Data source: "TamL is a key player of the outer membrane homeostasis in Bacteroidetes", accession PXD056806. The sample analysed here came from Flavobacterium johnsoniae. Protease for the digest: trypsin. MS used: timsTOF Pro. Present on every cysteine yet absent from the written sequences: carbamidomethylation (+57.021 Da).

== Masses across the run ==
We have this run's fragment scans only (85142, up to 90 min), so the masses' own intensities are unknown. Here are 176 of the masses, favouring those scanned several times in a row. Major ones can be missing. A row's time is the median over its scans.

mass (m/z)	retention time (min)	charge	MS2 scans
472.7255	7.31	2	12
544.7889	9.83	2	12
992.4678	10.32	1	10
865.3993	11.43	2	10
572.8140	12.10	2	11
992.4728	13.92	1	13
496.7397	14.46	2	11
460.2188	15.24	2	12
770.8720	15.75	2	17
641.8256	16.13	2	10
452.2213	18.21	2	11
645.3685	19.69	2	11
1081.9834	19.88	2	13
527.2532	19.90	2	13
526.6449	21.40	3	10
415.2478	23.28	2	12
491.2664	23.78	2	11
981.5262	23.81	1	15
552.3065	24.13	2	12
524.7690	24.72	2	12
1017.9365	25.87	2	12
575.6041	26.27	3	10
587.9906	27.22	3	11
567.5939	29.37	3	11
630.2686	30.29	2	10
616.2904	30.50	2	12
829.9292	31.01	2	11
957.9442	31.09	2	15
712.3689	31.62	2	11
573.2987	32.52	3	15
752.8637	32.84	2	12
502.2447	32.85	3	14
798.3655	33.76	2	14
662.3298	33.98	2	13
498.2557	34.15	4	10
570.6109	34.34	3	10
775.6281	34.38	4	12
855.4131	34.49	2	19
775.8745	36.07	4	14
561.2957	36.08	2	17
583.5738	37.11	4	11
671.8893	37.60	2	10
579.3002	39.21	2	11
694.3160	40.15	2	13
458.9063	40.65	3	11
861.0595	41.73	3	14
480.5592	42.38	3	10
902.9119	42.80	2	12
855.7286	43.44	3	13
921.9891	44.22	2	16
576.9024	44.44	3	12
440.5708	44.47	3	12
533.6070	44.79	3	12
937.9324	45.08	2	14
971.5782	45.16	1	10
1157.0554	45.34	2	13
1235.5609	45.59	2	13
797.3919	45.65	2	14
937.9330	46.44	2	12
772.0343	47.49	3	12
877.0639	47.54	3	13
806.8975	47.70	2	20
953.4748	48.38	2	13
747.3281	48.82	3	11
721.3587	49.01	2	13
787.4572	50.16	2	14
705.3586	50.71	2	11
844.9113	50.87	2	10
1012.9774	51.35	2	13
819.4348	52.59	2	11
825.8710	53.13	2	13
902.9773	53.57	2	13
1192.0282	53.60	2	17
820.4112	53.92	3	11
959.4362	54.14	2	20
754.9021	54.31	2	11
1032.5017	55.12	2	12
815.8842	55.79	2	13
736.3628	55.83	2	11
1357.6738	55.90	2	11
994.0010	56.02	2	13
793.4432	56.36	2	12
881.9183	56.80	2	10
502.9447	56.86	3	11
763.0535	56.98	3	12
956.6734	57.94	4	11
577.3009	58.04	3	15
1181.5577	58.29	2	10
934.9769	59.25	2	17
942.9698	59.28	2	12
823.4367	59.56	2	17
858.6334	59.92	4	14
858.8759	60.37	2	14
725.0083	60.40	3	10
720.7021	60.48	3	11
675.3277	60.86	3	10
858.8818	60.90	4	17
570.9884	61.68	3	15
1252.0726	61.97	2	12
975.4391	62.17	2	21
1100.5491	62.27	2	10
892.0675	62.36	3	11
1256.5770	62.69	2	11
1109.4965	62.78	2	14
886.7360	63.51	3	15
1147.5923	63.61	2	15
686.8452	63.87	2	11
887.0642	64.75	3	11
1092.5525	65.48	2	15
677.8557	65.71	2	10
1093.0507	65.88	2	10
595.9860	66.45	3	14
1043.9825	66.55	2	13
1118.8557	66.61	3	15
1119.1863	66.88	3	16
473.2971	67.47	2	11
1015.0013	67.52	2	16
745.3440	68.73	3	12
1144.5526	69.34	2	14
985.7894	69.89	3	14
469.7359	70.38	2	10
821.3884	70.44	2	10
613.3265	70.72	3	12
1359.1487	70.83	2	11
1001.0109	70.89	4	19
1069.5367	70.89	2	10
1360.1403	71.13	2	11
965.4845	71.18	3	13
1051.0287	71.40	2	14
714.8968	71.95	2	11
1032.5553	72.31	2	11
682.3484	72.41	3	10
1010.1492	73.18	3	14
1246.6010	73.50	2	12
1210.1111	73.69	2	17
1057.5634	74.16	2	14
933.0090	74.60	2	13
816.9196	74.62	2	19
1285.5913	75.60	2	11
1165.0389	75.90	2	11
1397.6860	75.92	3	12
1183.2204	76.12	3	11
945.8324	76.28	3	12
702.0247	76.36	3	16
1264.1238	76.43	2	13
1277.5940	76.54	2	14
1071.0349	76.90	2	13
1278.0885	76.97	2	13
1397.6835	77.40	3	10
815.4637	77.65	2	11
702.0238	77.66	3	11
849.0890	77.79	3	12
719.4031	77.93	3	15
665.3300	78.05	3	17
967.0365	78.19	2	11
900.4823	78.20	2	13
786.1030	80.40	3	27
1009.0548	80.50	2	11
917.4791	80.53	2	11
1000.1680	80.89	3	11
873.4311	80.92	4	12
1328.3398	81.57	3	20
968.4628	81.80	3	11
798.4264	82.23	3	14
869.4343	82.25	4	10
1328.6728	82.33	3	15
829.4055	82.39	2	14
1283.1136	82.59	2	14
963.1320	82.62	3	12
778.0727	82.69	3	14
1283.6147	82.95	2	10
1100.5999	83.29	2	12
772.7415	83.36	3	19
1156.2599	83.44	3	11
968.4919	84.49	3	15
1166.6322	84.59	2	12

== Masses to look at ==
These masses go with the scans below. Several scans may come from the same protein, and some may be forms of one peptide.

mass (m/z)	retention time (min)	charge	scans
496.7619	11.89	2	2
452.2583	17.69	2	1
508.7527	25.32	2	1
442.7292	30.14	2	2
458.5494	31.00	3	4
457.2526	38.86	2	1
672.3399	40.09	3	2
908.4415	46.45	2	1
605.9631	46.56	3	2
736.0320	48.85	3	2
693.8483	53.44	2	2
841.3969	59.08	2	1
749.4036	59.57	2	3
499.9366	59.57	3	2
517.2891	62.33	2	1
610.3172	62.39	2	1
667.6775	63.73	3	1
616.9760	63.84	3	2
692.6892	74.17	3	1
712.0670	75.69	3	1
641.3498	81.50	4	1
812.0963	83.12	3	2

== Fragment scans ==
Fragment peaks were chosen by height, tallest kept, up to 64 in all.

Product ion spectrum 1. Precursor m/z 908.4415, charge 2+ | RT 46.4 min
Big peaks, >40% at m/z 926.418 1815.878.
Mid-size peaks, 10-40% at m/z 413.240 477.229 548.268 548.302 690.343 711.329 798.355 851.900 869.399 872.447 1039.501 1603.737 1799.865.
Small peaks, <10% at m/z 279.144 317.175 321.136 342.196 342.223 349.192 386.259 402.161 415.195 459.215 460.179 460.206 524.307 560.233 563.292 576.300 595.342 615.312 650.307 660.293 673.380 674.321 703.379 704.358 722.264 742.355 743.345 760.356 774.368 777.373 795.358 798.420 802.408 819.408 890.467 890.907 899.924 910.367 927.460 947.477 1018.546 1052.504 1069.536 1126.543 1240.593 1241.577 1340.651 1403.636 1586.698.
Peak annotations: 342.196 b3, 402.161 int. ANTD, 413.240 b4, 459.215 y4-H2O, 460.206 y4-NH3, 477.229 y4, 548.268 y5, 548.302 a5, 576.300 b5, 690.343 b6, 711.329 y6, 760.356 b7-NH3, 777.373 b7, 798.355 y7, 851.900 y16^2, 869.399 y8, 872.447 b8-H2O, 890.467 b8, 899.924 parent-NH3^2, 926.418 y9, 947.477 b9, 1039.501 y10, 1126.543 y11, 1240.593 y12, 1403.636 y13, 1586.698 y15-NH3, 1603.737 y15, 1815.878 parent
Matches: {"IVEAYNSIGASYANTDK": "moderate, 80%", "VIEAYNSIGASYANTDK": "very weak, 15%"}
More than one peptide fits the precursor and some of the fragments.
From: TPR repeat-containing protein (Fjoh_0488, A5FMN9), if the peptide is right

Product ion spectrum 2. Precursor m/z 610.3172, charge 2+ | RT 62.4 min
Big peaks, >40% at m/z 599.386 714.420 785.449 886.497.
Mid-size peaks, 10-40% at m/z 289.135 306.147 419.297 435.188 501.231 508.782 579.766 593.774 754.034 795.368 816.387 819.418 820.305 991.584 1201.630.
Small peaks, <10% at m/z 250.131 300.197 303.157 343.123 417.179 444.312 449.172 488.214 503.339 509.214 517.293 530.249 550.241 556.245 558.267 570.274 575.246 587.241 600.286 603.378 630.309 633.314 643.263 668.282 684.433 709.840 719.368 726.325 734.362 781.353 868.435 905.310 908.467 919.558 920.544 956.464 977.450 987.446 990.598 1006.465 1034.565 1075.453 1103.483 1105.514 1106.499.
Peak annotations: 300.197 y5^2, 306.147 a3, 417.179 b4-H2O, 435.188 b4, 488.214 b5-H2O, 508.782 y9-NH3^2, 517.293 y9^2, 599.386 y5, 714.420 y6, 785.449 y7, 886.497 y8
Matches: {"DAFTADPTLLR": "very strong, 99%"}
From: TPR repeat-containing protein (Fjoh_0488, A5FMN9)

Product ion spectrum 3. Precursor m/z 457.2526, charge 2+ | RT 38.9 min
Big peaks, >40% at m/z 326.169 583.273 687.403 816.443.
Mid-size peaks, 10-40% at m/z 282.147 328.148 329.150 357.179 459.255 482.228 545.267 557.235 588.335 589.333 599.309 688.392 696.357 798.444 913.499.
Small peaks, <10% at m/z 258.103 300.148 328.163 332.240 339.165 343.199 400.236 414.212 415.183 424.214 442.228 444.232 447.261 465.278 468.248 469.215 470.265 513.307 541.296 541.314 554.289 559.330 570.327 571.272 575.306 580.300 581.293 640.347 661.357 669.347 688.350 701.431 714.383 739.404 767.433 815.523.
Peak annotations: 326.169 b3, 357.179 int. VAAD, 468.248 b5, 570.327 y6-H2O, 583.273 b6, 588.335 y6, 687.403 y7, 696.357 b7, 798.444 y8-H2O, 816.443 y8, 913.499 parent
Matches: {"PEVAADLAK": "very strong, 99%"}
From: TPR repeat-containing protein (Fjoh_0488, A5FMN9)

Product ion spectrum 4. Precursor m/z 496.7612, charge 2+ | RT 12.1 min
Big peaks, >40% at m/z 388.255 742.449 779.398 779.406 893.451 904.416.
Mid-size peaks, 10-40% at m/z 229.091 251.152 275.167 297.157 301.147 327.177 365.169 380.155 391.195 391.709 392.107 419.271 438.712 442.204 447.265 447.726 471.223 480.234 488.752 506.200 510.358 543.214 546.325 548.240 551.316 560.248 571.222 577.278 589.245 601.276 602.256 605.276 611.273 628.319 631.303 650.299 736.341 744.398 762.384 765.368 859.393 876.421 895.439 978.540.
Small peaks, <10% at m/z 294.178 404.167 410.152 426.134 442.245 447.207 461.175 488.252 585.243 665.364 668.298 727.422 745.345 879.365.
Peak annotations: 275.167 y2, 388.255 y3, 391.195 int. NYI, 438.712 y7-NH3^2, 442.204 b4, 488.252 parent-NH3^2, 506.200 int. NNNY, 551.316 y4, 577.278 a5, 605.276 b5, 665.364 y5, 762.384 y6-NH3, 779.406 y6, 876.421 y7-NH3, 893.451 y7
Matches: {"VNNNYIQK": "very strong, 99%"}
From: Uncharacterized protein (SAMN05444388_10424, A0A1M5M2F8)

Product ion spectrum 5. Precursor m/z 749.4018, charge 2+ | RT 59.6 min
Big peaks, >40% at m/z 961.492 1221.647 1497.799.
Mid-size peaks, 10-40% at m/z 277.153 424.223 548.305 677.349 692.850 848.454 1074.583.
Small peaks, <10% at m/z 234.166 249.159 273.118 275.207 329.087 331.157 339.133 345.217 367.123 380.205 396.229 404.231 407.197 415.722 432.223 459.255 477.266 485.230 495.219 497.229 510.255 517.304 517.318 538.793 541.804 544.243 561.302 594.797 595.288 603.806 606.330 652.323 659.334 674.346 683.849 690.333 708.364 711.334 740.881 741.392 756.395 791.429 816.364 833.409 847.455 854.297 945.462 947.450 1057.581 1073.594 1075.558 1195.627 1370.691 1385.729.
Peak annotations: 249.159 a2, 275.207 y2, 277.153 b2, 396.229 a3, 415.722 y8-NH3^2, 424.223 b3, 432.223 int. FLNG, 459.255 y4-H2O, 477.266 y4, 548.305 y5, 659.334 y6-H2O, 677.349 y6, 683.849 y12-H2O^2, 692.850 y12^2, 708.364 b6, 740.881 parent-NH3^2, 847.455 y8, 961.492 y9, 1074.583 y10, 1221.647 y11, 1497.799 parent
Matches: {"IYFLNGIEASDKK": "very strong, 99%"}
From: TPR repeat-containing protein (Fjoh_0488, A5FMN9)

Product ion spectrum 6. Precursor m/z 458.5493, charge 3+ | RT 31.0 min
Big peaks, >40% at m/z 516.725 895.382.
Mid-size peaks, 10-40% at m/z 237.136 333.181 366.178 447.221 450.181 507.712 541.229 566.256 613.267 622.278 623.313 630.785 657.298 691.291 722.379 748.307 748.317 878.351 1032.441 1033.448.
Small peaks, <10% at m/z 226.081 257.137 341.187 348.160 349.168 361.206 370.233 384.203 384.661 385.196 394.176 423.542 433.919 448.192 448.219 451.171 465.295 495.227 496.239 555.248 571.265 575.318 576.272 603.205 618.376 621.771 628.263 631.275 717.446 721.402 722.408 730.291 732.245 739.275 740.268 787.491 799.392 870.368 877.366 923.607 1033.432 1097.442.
Peak annotations: 237.136 int. VH, 333.181 y3, 366.178 int. EVH, 384.203 int. VHF, 447.221 y4, 448.192 y8^2, 507.712 y9-H2O^2, 516.725 y9^2, 541.229 b10-NH3^2, 566.256 y10^2, 576.272 y5, 621.771 y11-H2O^2, 630.785 y11^2, 691.291 y6, 730.291 y7-H2O, 748.307 y7, 877.366 y8-H2O, 878.351 y8-NH3, 895.382 y8, 1032.441 y9
Matches: {"IEVHFGDENGEK": "very strong, 99%"}
From: Ribosomal subunit interface protein (SAMN05444388_101605, A0A1M5GXE8)

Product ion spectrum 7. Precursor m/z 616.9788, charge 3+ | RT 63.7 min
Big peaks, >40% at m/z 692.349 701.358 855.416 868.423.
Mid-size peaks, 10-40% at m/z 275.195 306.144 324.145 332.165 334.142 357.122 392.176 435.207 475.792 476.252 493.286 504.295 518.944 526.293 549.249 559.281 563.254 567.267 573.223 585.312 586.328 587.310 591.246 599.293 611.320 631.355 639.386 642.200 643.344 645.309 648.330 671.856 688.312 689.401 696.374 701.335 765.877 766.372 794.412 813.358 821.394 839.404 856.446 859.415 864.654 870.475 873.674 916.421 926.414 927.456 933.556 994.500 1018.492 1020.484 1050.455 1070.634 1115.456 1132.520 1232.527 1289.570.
Peak annotations: no ion series assigned
Matches: not identified

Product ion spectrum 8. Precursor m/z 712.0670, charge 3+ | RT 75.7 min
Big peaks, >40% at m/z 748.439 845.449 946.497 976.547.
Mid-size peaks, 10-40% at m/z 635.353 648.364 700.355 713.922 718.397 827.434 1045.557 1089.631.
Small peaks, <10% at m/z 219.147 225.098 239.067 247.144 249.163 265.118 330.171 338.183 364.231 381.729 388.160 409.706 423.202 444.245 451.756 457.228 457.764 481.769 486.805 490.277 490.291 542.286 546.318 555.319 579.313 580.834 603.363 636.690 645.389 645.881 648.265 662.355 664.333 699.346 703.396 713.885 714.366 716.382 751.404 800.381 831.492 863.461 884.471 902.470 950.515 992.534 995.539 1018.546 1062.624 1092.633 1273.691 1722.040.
Peak annotations: 225.098 int. SH, 338.183 int. LSH, 364.231 b3, 388.160 int. SHY, 423.202 int. HAVD, 645.389 b12^2, 699.346 int. PTLSHY, 748.439 b7, 827.434 y7-H2O, 845.449 y7, 946.497 y8, 976.547 b9, 1045.557 y9, 1089.631 b10, 1273.691 y11
Matches: {"LIHAVDVIDIVTPTLSHYK": "strong, 90%"}
From: Predicted dehydrogenase (SAMN05444388_104131, A0A1M5MCV3)

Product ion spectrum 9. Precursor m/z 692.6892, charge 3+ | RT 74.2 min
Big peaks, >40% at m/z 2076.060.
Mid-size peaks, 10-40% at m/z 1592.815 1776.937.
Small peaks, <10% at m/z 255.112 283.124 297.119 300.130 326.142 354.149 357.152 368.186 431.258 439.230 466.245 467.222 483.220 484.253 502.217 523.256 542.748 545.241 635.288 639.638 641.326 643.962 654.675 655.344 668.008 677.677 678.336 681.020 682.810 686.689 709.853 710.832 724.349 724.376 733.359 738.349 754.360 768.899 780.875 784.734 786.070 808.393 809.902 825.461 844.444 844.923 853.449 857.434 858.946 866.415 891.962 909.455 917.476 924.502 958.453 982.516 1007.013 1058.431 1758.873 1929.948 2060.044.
Peak annotations: no ion series assigned
Matches: no peptide assigned

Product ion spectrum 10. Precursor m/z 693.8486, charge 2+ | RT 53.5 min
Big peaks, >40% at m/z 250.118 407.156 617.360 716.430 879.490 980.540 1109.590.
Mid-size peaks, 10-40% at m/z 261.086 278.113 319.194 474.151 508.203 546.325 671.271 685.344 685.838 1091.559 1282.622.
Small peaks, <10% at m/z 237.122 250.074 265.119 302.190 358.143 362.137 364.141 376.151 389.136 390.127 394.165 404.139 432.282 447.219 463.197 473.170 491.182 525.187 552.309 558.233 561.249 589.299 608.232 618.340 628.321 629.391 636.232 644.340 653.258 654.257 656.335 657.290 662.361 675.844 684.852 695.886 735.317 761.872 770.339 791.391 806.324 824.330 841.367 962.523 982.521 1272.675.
Peak annotations: 237.122 int. TY-CO, 250.118 a2, 261.086 b2-NH3, 265.119 int. TY, 278.113 b2, 319.194 y3, 390.127 b3-NH3, 407.156 b3, 432.282 y4, 491.182 b4-NH3, 508.203 b4, 546.325 y5, 617.360 y6, 628.321 y11-NH3^2, 653.258 b5-H2O, 671.271 b5, 684.852 parent-H2O^2, 685.344 parent-NH3^2, 716.430 y7, 770.339 b6, 841.367 b7, 879.490 y8, 962.523 y9-H2O, 980.540 y9, 1091.559 y10-H2O, 1109.590 y10
Matches: {"NYETYVANITAK": "very strong, 99%"}
From: TPR repeat-containing protein (Fjoh_0488, A5FMN9)

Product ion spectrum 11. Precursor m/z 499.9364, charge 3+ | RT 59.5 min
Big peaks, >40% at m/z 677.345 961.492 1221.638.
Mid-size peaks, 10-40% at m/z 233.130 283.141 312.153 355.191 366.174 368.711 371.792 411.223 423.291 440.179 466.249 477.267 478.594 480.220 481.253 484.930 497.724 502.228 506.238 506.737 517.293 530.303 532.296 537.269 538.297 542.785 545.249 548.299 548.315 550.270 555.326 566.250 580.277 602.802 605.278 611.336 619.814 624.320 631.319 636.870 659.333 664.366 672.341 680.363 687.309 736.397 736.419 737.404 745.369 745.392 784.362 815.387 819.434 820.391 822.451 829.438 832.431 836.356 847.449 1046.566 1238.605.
The same neutral mass as scan 5, in a different charge state and at about the same time. Shared peaks include scan 5's y4, y5, y6, y8, y9 and y11.
Peak annotations: 477.267 y4, 481.253 y9^2, 530.303 y5-H2O, 548.299 y5, 611.336 y11^2, 659.333 y6-H2O, 677.345 y6, 829.438 y8-H2O, 847.449 y8, 961.492 y9, 1221.638 y11
Matches: {"IYFLNGIEASDKK": "very strong, 99%"}
From: TPR repeat-containing protein (Fjoh_0488, A5FMN9)

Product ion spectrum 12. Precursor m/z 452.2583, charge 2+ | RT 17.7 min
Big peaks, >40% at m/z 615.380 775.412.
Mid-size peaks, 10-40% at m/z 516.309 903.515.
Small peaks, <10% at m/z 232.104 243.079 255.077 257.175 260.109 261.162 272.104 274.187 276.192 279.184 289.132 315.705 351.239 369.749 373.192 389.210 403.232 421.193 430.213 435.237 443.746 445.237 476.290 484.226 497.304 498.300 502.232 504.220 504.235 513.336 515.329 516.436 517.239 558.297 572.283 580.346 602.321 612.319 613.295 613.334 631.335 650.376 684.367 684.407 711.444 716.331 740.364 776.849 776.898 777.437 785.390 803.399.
Peak annotations: 272.104 b2-NH3, 274.187 y2, 289.132 b2, 373.192 int. CVL, 403.232 y3, 443.746 parent-NH3^2, 498.300 y4-H2O, 502.232 int. CVLE, 516.309 y4, 612.319 b5-H2O, 613.295 b5-NH3, 615.380 y5, 775.412 y6
Matches: {"KCVLEVR": "very strong, 99%"}
From: Ribosomal subunit interface protein (SAMN05444388_101605, A0A1M5GXE8)

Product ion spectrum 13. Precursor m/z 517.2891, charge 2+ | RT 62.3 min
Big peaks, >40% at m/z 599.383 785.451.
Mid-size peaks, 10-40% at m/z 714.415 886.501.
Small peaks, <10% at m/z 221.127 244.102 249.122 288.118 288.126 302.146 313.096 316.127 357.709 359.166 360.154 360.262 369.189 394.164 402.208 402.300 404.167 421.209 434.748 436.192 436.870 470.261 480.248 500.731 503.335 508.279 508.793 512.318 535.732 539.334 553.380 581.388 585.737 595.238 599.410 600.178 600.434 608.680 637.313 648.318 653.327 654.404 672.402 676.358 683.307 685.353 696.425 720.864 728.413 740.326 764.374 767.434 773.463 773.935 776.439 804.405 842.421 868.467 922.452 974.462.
Against scan 2, the neutral mass is about 186.06 Da lighter. Shared peaks include that scan's y5, y6, y7 and y8.
Peak annotations: 221.127 a2, 249.122 b2, 288.118 int. TAD, 302.146 b3-H2O, 357.709 y6^2, 434.748 y8-H2O^2, 508.279 parent-H2O^2, 581.388 y5-H2O, 599.383 y5, 714.415 y6, 767.434 y7-H2O, 785.451 y7, 886.501 y8
Matches: {"FTADPTLLR": "strong, 95%"}
From: TPR repeat-containing protein (Fjoh_0488, A5FMN9)

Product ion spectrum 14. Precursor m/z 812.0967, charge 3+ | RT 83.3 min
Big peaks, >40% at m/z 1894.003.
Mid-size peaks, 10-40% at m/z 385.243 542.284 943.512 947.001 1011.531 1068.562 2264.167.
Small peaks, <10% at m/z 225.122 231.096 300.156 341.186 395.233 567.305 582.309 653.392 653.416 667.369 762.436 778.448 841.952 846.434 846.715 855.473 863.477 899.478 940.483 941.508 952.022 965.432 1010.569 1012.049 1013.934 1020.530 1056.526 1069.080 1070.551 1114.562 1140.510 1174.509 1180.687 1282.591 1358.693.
Peak annotations: 300.156 b3, 395.233 b4-H2O, 542.284 b5, 667.369 int. PLVVEE, 778.448 y7, 941.508 y8, 947.001 y17^2, 1011.531 y18^2, 1056.526 y9, 2264.167 y20
Matches: {"AVELEPLVVEELGDYGKELFGK": "strong, 90%"}
From: TPR repeat-containing protein (Fjoh_0488, A5FMN9)

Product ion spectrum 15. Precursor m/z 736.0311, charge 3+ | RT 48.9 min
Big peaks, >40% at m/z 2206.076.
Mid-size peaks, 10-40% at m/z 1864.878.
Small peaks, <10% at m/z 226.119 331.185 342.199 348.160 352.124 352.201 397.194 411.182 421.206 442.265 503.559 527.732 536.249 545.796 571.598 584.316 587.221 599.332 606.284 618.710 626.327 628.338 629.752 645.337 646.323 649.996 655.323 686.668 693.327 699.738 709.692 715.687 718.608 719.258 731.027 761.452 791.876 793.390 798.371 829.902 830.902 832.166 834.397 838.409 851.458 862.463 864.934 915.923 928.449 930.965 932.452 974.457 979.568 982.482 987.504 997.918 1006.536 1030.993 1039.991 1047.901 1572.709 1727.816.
Compared with scan 6, the neutral mass is about 832.45 Da heavier. Shifted by that mass, divided by the ion's charge: scan 6's y8 to 1727.816 (y15 here), y9 to 1864.878 (y16 here), y10^2 to 982.482 (y17^2 here).
Peak annotations: 342.199 b3, 545.796 y9-H2O^2, 626.327 b5, 655.323 y17^3, 798.371 b7, 851.458 y7, 979.568 y8, 982.482 y17^2, 1572.709 b14-NH3, 1727.816 y15, 1864.878 y16, 2206.076 parent
Matches: {"IEVHFGDENGEKFSLNDKK": "strong, 90%"}
From: Ribosomal subunit interface protein (SAMN05444388_101605, A0A1M5GXE8)

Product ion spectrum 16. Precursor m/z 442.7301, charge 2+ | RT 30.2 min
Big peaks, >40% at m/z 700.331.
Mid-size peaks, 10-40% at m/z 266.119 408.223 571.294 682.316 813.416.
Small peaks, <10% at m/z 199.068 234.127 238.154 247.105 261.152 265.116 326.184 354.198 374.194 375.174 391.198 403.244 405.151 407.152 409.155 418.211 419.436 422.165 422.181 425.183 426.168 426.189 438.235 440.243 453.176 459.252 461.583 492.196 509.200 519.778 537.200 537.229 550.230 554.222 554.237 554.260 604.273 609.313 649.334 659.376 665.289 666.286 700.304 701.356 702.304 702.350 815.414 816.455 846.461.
Peak annotations: 261.152 y2, 391.198 y3-NH3, 408.223 y3, 425.183 int. YFN, 554.222 int. EYFN, 554.260 y4-NH3, 571.294 y4, 682.316 y5-H2O, 700.331 y5, 813.416 y6
Matches: {"AIEYFNK": "very strong, 99%"}
From: TPR repeat-containing protein (Fjoh_0488, A5FMN9)

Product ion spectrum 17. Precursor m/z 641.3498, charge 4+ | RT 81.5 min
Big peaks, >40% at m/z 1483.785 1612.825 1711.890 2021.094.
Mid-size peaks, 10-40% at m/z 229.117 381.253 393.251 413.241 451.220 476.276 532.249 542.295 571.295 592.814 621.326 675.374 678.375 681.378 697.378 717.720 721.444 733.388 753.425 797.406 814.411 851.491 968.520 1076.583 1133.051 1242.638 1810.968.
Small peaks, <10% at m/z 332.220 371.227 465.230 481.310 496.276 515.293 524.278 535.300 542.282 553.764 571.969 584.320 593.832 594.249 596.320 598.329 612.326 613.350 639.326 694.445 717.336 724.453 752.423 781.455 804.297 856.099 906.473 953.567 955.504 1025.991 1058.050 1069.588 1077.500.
Peak annotations: 229.117 int. VE, 371.227 int. KEL, 413.241 b4, 524.278 b5-H2O, 535.300 y9^2, 542.282 b5, 571.295 y15^3, 592.814 y10^2, 612.326 y11-H2O^2, 621.326 y11^2, 639.326 b6, 733.388 y13-H2O^2, 752.423 b7, 851.491 b8, 1069.588 y9, 1483.785 y13, 1612.825 y14, 1711.890 y15, 1810.968 y16, 2021.094 y18
Matches: {"AVELEPLVVEELGDYGKELFGKK": "strong, 90%"}
From: TPR repeat-containing protein (Fjoh_0488, A5FMN9)

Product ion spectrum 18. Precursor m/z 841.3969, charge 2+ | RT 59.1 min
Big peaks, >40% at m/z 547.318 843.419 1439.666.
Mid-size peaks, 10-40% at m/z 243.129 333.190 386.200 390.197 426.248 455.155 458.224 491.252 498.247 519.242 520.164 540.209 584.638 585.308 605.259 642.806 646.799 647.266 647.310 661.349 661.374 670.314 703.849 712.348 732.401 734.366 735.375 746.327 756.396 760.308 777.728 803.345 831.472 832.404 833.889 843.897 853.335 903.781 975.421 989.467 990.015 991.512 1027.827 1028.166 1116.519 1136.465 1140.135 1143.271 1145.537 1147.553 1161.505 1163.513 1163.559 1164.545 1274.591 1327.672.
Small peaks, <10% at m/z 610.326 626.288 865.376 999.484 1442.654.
Peak annotations: 333.190 y3, 390.197 b3, 491.252 a4, 519.242 b4, 547.318 y5, 646.799 y12^2, 661.374 y6, 732.401 y7, 831.472 y8, 832.404 parent-H2O^2, 991.512 y9, 1145.537 y11-H2O, 1163.559 y11, 1274.591 y12-H2O, 1439.666 y13
Matches: {"IEFEN[+0.9840]GCVANLTASR": "strong, 95%"}
From: Predicted dehydrogenase (SAMN05444388_104131, A0A1M5MCV3)

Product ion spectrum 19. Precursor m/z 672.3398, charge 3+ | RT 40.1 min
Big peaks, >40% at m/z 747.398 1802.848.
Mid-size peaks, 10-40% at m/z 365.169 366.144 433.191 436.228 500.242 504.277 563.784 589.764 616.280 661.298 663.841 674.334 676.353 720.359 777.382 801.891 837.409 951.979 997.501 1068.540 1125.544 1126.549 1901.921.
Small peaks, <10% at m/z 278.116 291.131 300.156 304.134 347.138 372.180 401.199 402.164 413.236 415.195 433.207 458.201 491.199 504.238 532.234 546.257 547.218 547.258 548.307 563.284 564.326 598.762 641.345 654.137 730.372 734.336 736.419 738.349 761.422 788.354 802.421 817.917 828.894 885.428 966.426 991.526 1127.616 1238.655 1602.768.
Peak annotations: 300.156 int. VEA, 402.164 int. ANTD, 413.236 b4, 563.284 y11^2, 563.784 y11^2 isotope, 676.353 y6, 720.359 y14^2, 730.372 y7-NH3, 747.398 y7, 777.382 b7, 801.891 y15^2, 828.894 y16-NH3^2, 837.409 y16^2, 997.501 y9, 1068.540 y10, 1125.544 y11, 1126.549 y11 isotope, 1238.655 y12, 1602.768 y15, 1802.848 y17, 1901.921 y18
Matches: {"IVEAYNSIGASYANTDKAK": "weak, 50%", "VIEAYNSIGASYANTDKAK": "weak, 50%"}
More than one peptide fits the precursor and some of the fragments.
From: TPR repeat-containing protein (Fjoh_0488, A5FMN9), if the peptide is right

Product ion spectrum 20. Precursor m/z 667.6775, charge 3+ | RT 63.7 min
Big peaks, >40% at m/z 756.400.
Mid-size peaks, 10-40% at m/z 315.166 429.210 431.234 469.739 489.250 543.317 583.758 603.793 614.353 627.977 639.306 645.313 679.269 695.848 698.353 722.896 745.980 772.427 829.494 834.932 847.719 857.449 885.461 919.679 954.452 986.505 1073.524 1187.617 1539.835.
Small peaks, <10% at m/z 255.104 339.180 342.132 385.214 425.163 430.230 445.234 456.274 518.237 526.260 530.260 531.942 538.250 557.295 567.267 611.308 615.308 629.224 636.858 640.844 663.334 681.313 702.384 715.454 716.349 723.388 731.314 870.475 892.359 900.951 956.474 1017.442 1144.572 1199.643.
Peak annotations: 315.166 b3, 431.234 y4, 530.260 b6, 611.308 b7-H2O, 698.353 b8-H2O, 716.349 b8, 756.400 y7, 834.932 y17-H2O^2, 857.449 y8, 900.951 y18^2, 986.505 y9, 1073.524 y10, 1144.572 b12
Matches: {"SINASGVSVISETPDIANAR": "strong, 90%"}
From: Predicted dehydrogenase (SAMN05444388_104131, A0A1M5MCV3)

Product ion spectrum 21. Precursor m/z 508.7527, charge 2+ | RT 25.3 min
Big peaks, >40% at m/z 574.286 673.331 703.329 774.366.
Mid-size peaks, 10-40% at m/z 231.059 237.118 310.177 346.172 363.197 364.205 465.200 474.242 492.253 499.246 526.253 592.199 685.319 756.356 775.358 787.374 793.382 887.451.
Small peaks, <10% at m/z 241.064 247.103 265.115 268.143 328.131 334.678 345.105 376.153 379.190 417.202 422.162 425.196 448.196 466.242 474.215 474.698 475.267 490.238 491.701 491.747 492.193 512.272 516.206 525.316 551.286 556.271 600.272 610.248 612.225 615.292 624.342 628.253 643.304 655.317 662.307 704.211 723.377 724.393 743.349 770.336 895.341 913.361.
Peak annotations: 310.177 y2, 465.200 int. AETY, 526.253 b5-H2O, 556.271 y4-H2O, 574.286 y4, 685.319 y5-H2O, 703.329 y5, 756.356 y6-H2O, 774.366 y6, 887.451 y7
Matches: {"ELAETYYK": "very strong, 99%"}
From: TPR repeat-containing protein (Fjoh_0488, A5FMN9)
Further peaks fit a co-eluting peptide: DDNYFTSR [z=2] - 231.059 b2, 345.105 b3, 363.197 y3, 673.331 y5, 787.374 y6

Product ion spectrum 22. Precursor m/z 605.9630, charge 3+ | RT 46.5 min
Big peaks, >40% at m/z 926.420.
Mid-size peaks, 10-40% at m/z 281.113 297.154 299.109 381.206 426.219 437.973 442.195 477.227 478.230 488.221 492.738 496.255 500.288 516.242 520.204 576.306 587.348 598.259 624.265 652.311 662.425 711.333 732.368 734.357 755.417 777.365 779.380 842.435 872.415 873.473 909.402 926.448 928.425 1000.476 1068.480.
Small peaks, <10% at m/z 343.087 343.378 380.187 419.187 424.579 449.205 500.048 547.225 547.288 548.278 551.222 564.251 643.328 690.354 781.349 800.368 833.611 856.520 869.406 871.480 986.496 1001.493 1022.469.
Peak annotations: 477.227 y4, 478.230 int. YNSI, 548.278 y5, 576.306 b5, 690.354 b6, 711.333 y6, 777.365 b7, 781.349 y7-NH3, 869.406 y8, 909.402 y9-NH3, 926.420 y9, 1001.493 b10-NH3, 1022.469 y10-NH3
Matches: {"VIEAYNSIGASYANTDK": "moderate, 70%", "IVEAYNSIGASYANTDK": "very weak, 20%"}
More than one peptide fits the precursor and some of the fragments.

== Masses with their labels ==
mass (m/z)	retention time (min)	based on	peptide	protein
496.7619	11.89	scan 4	VNNNYIQK	Uncharacterized protein (A0A1M5M2F8)
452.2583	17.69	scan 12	KCVLEVR	Ribosomal subunit interface protein (A0A1M5GXE8)
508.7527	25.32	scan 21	ELAETYYK	TPR repeat-containing protein (A5FMN9)
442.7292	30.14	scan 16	AIEYFNK	TPR repeat-containing protein (A5FMN9)
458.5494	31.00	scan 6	IEVHFGDENGEK	Ribosomal subunit interface protein (A0A1M5GXE8)
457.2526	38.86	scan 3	PEVAADLAK	TPR repeat-containing protein (A5FMN9)
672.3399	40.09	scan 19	IVEAYNSIGASYANTDKAK (uncertain)	TPR repeat-containing protein (A5FMN9), if the peptide is right
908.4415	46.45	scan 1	IVEAYNSIGASYANTDK (uncertain)	TPR repeat-containing protein (A5FMN9), if the peptide is right
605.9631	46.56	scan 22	VIEAYNSIGASYANTDK (uncertain)	-
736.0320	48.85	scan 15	IEVHFGDENGEKFSLNDKK	Ribosomal subunit interface protein (A0A1M5GXE8)
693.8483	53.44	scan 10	NYETYVANITAK	TPR repeat-containing protein (A5FMN9)
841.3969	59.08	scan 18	IEFEN[+0.9840]GCVANLTASR	Predicted dehydrogenase (A0A1M5MCV3)
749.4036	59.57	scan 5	IYFLNGIEASDKK	TPR repeat-containing protein (A5FMN9)
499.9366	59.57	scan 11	IYFLNGIEASDKK	TPR repeat-containing protein (A5FMN9)
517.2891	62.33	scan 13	FTADPTLLR	TPR repeat-containing protein (A5FMN9)
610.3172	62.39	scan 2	DAFTADPTLLR	TPR repeat-containing protein (A5FMN9)
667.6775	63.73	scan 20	SINASGVSVISETPDIANAR	Predicted dehydrogenase (A0A1M5MCV3)
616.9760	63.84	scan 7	no label	-
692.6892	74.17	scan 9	no label	-
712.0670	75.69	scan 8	LIHAVDVIDIVTPTLSHYK	Predicted dehydrogenase (A0A1M5MCV3)
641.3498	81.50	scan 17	AVELEPLVVEELGDYGKELFGKK	TPR repeat-containing protein (A5FMN9)
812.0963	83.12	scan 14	AVELEPLVVEELGDYGKELFGK	TPR repeat-containing protein (A5FMN9)

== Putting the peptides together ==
- Scans 2, 3, 5, 10, 11, 13, 14, 16, 17 and 21: 9 peptides of TPR repeat-containing protein (Fjoh_0488, A5FMN9). These scans cover residues 74-86, 183-193, 231-238, 375-397, 441-449, 487-498 and 531-537 of its 556 residues. Scans 1 and 19 may belong here too.
- Scans 6, 12 and 15: 3 peptides of Ribosomal subunit interface protein (SAMN05444388_101605, A0A1M5GXE8). These scans cover residues 39-63 of its 104 residues.
- Scans 8, 18 and 20: 3 peptides of Predicted dehydrogenase (SAMN05444388_104131, A0A1M5MCV3). These scans cover residues 57-75 and 178-212 of its 321 residues.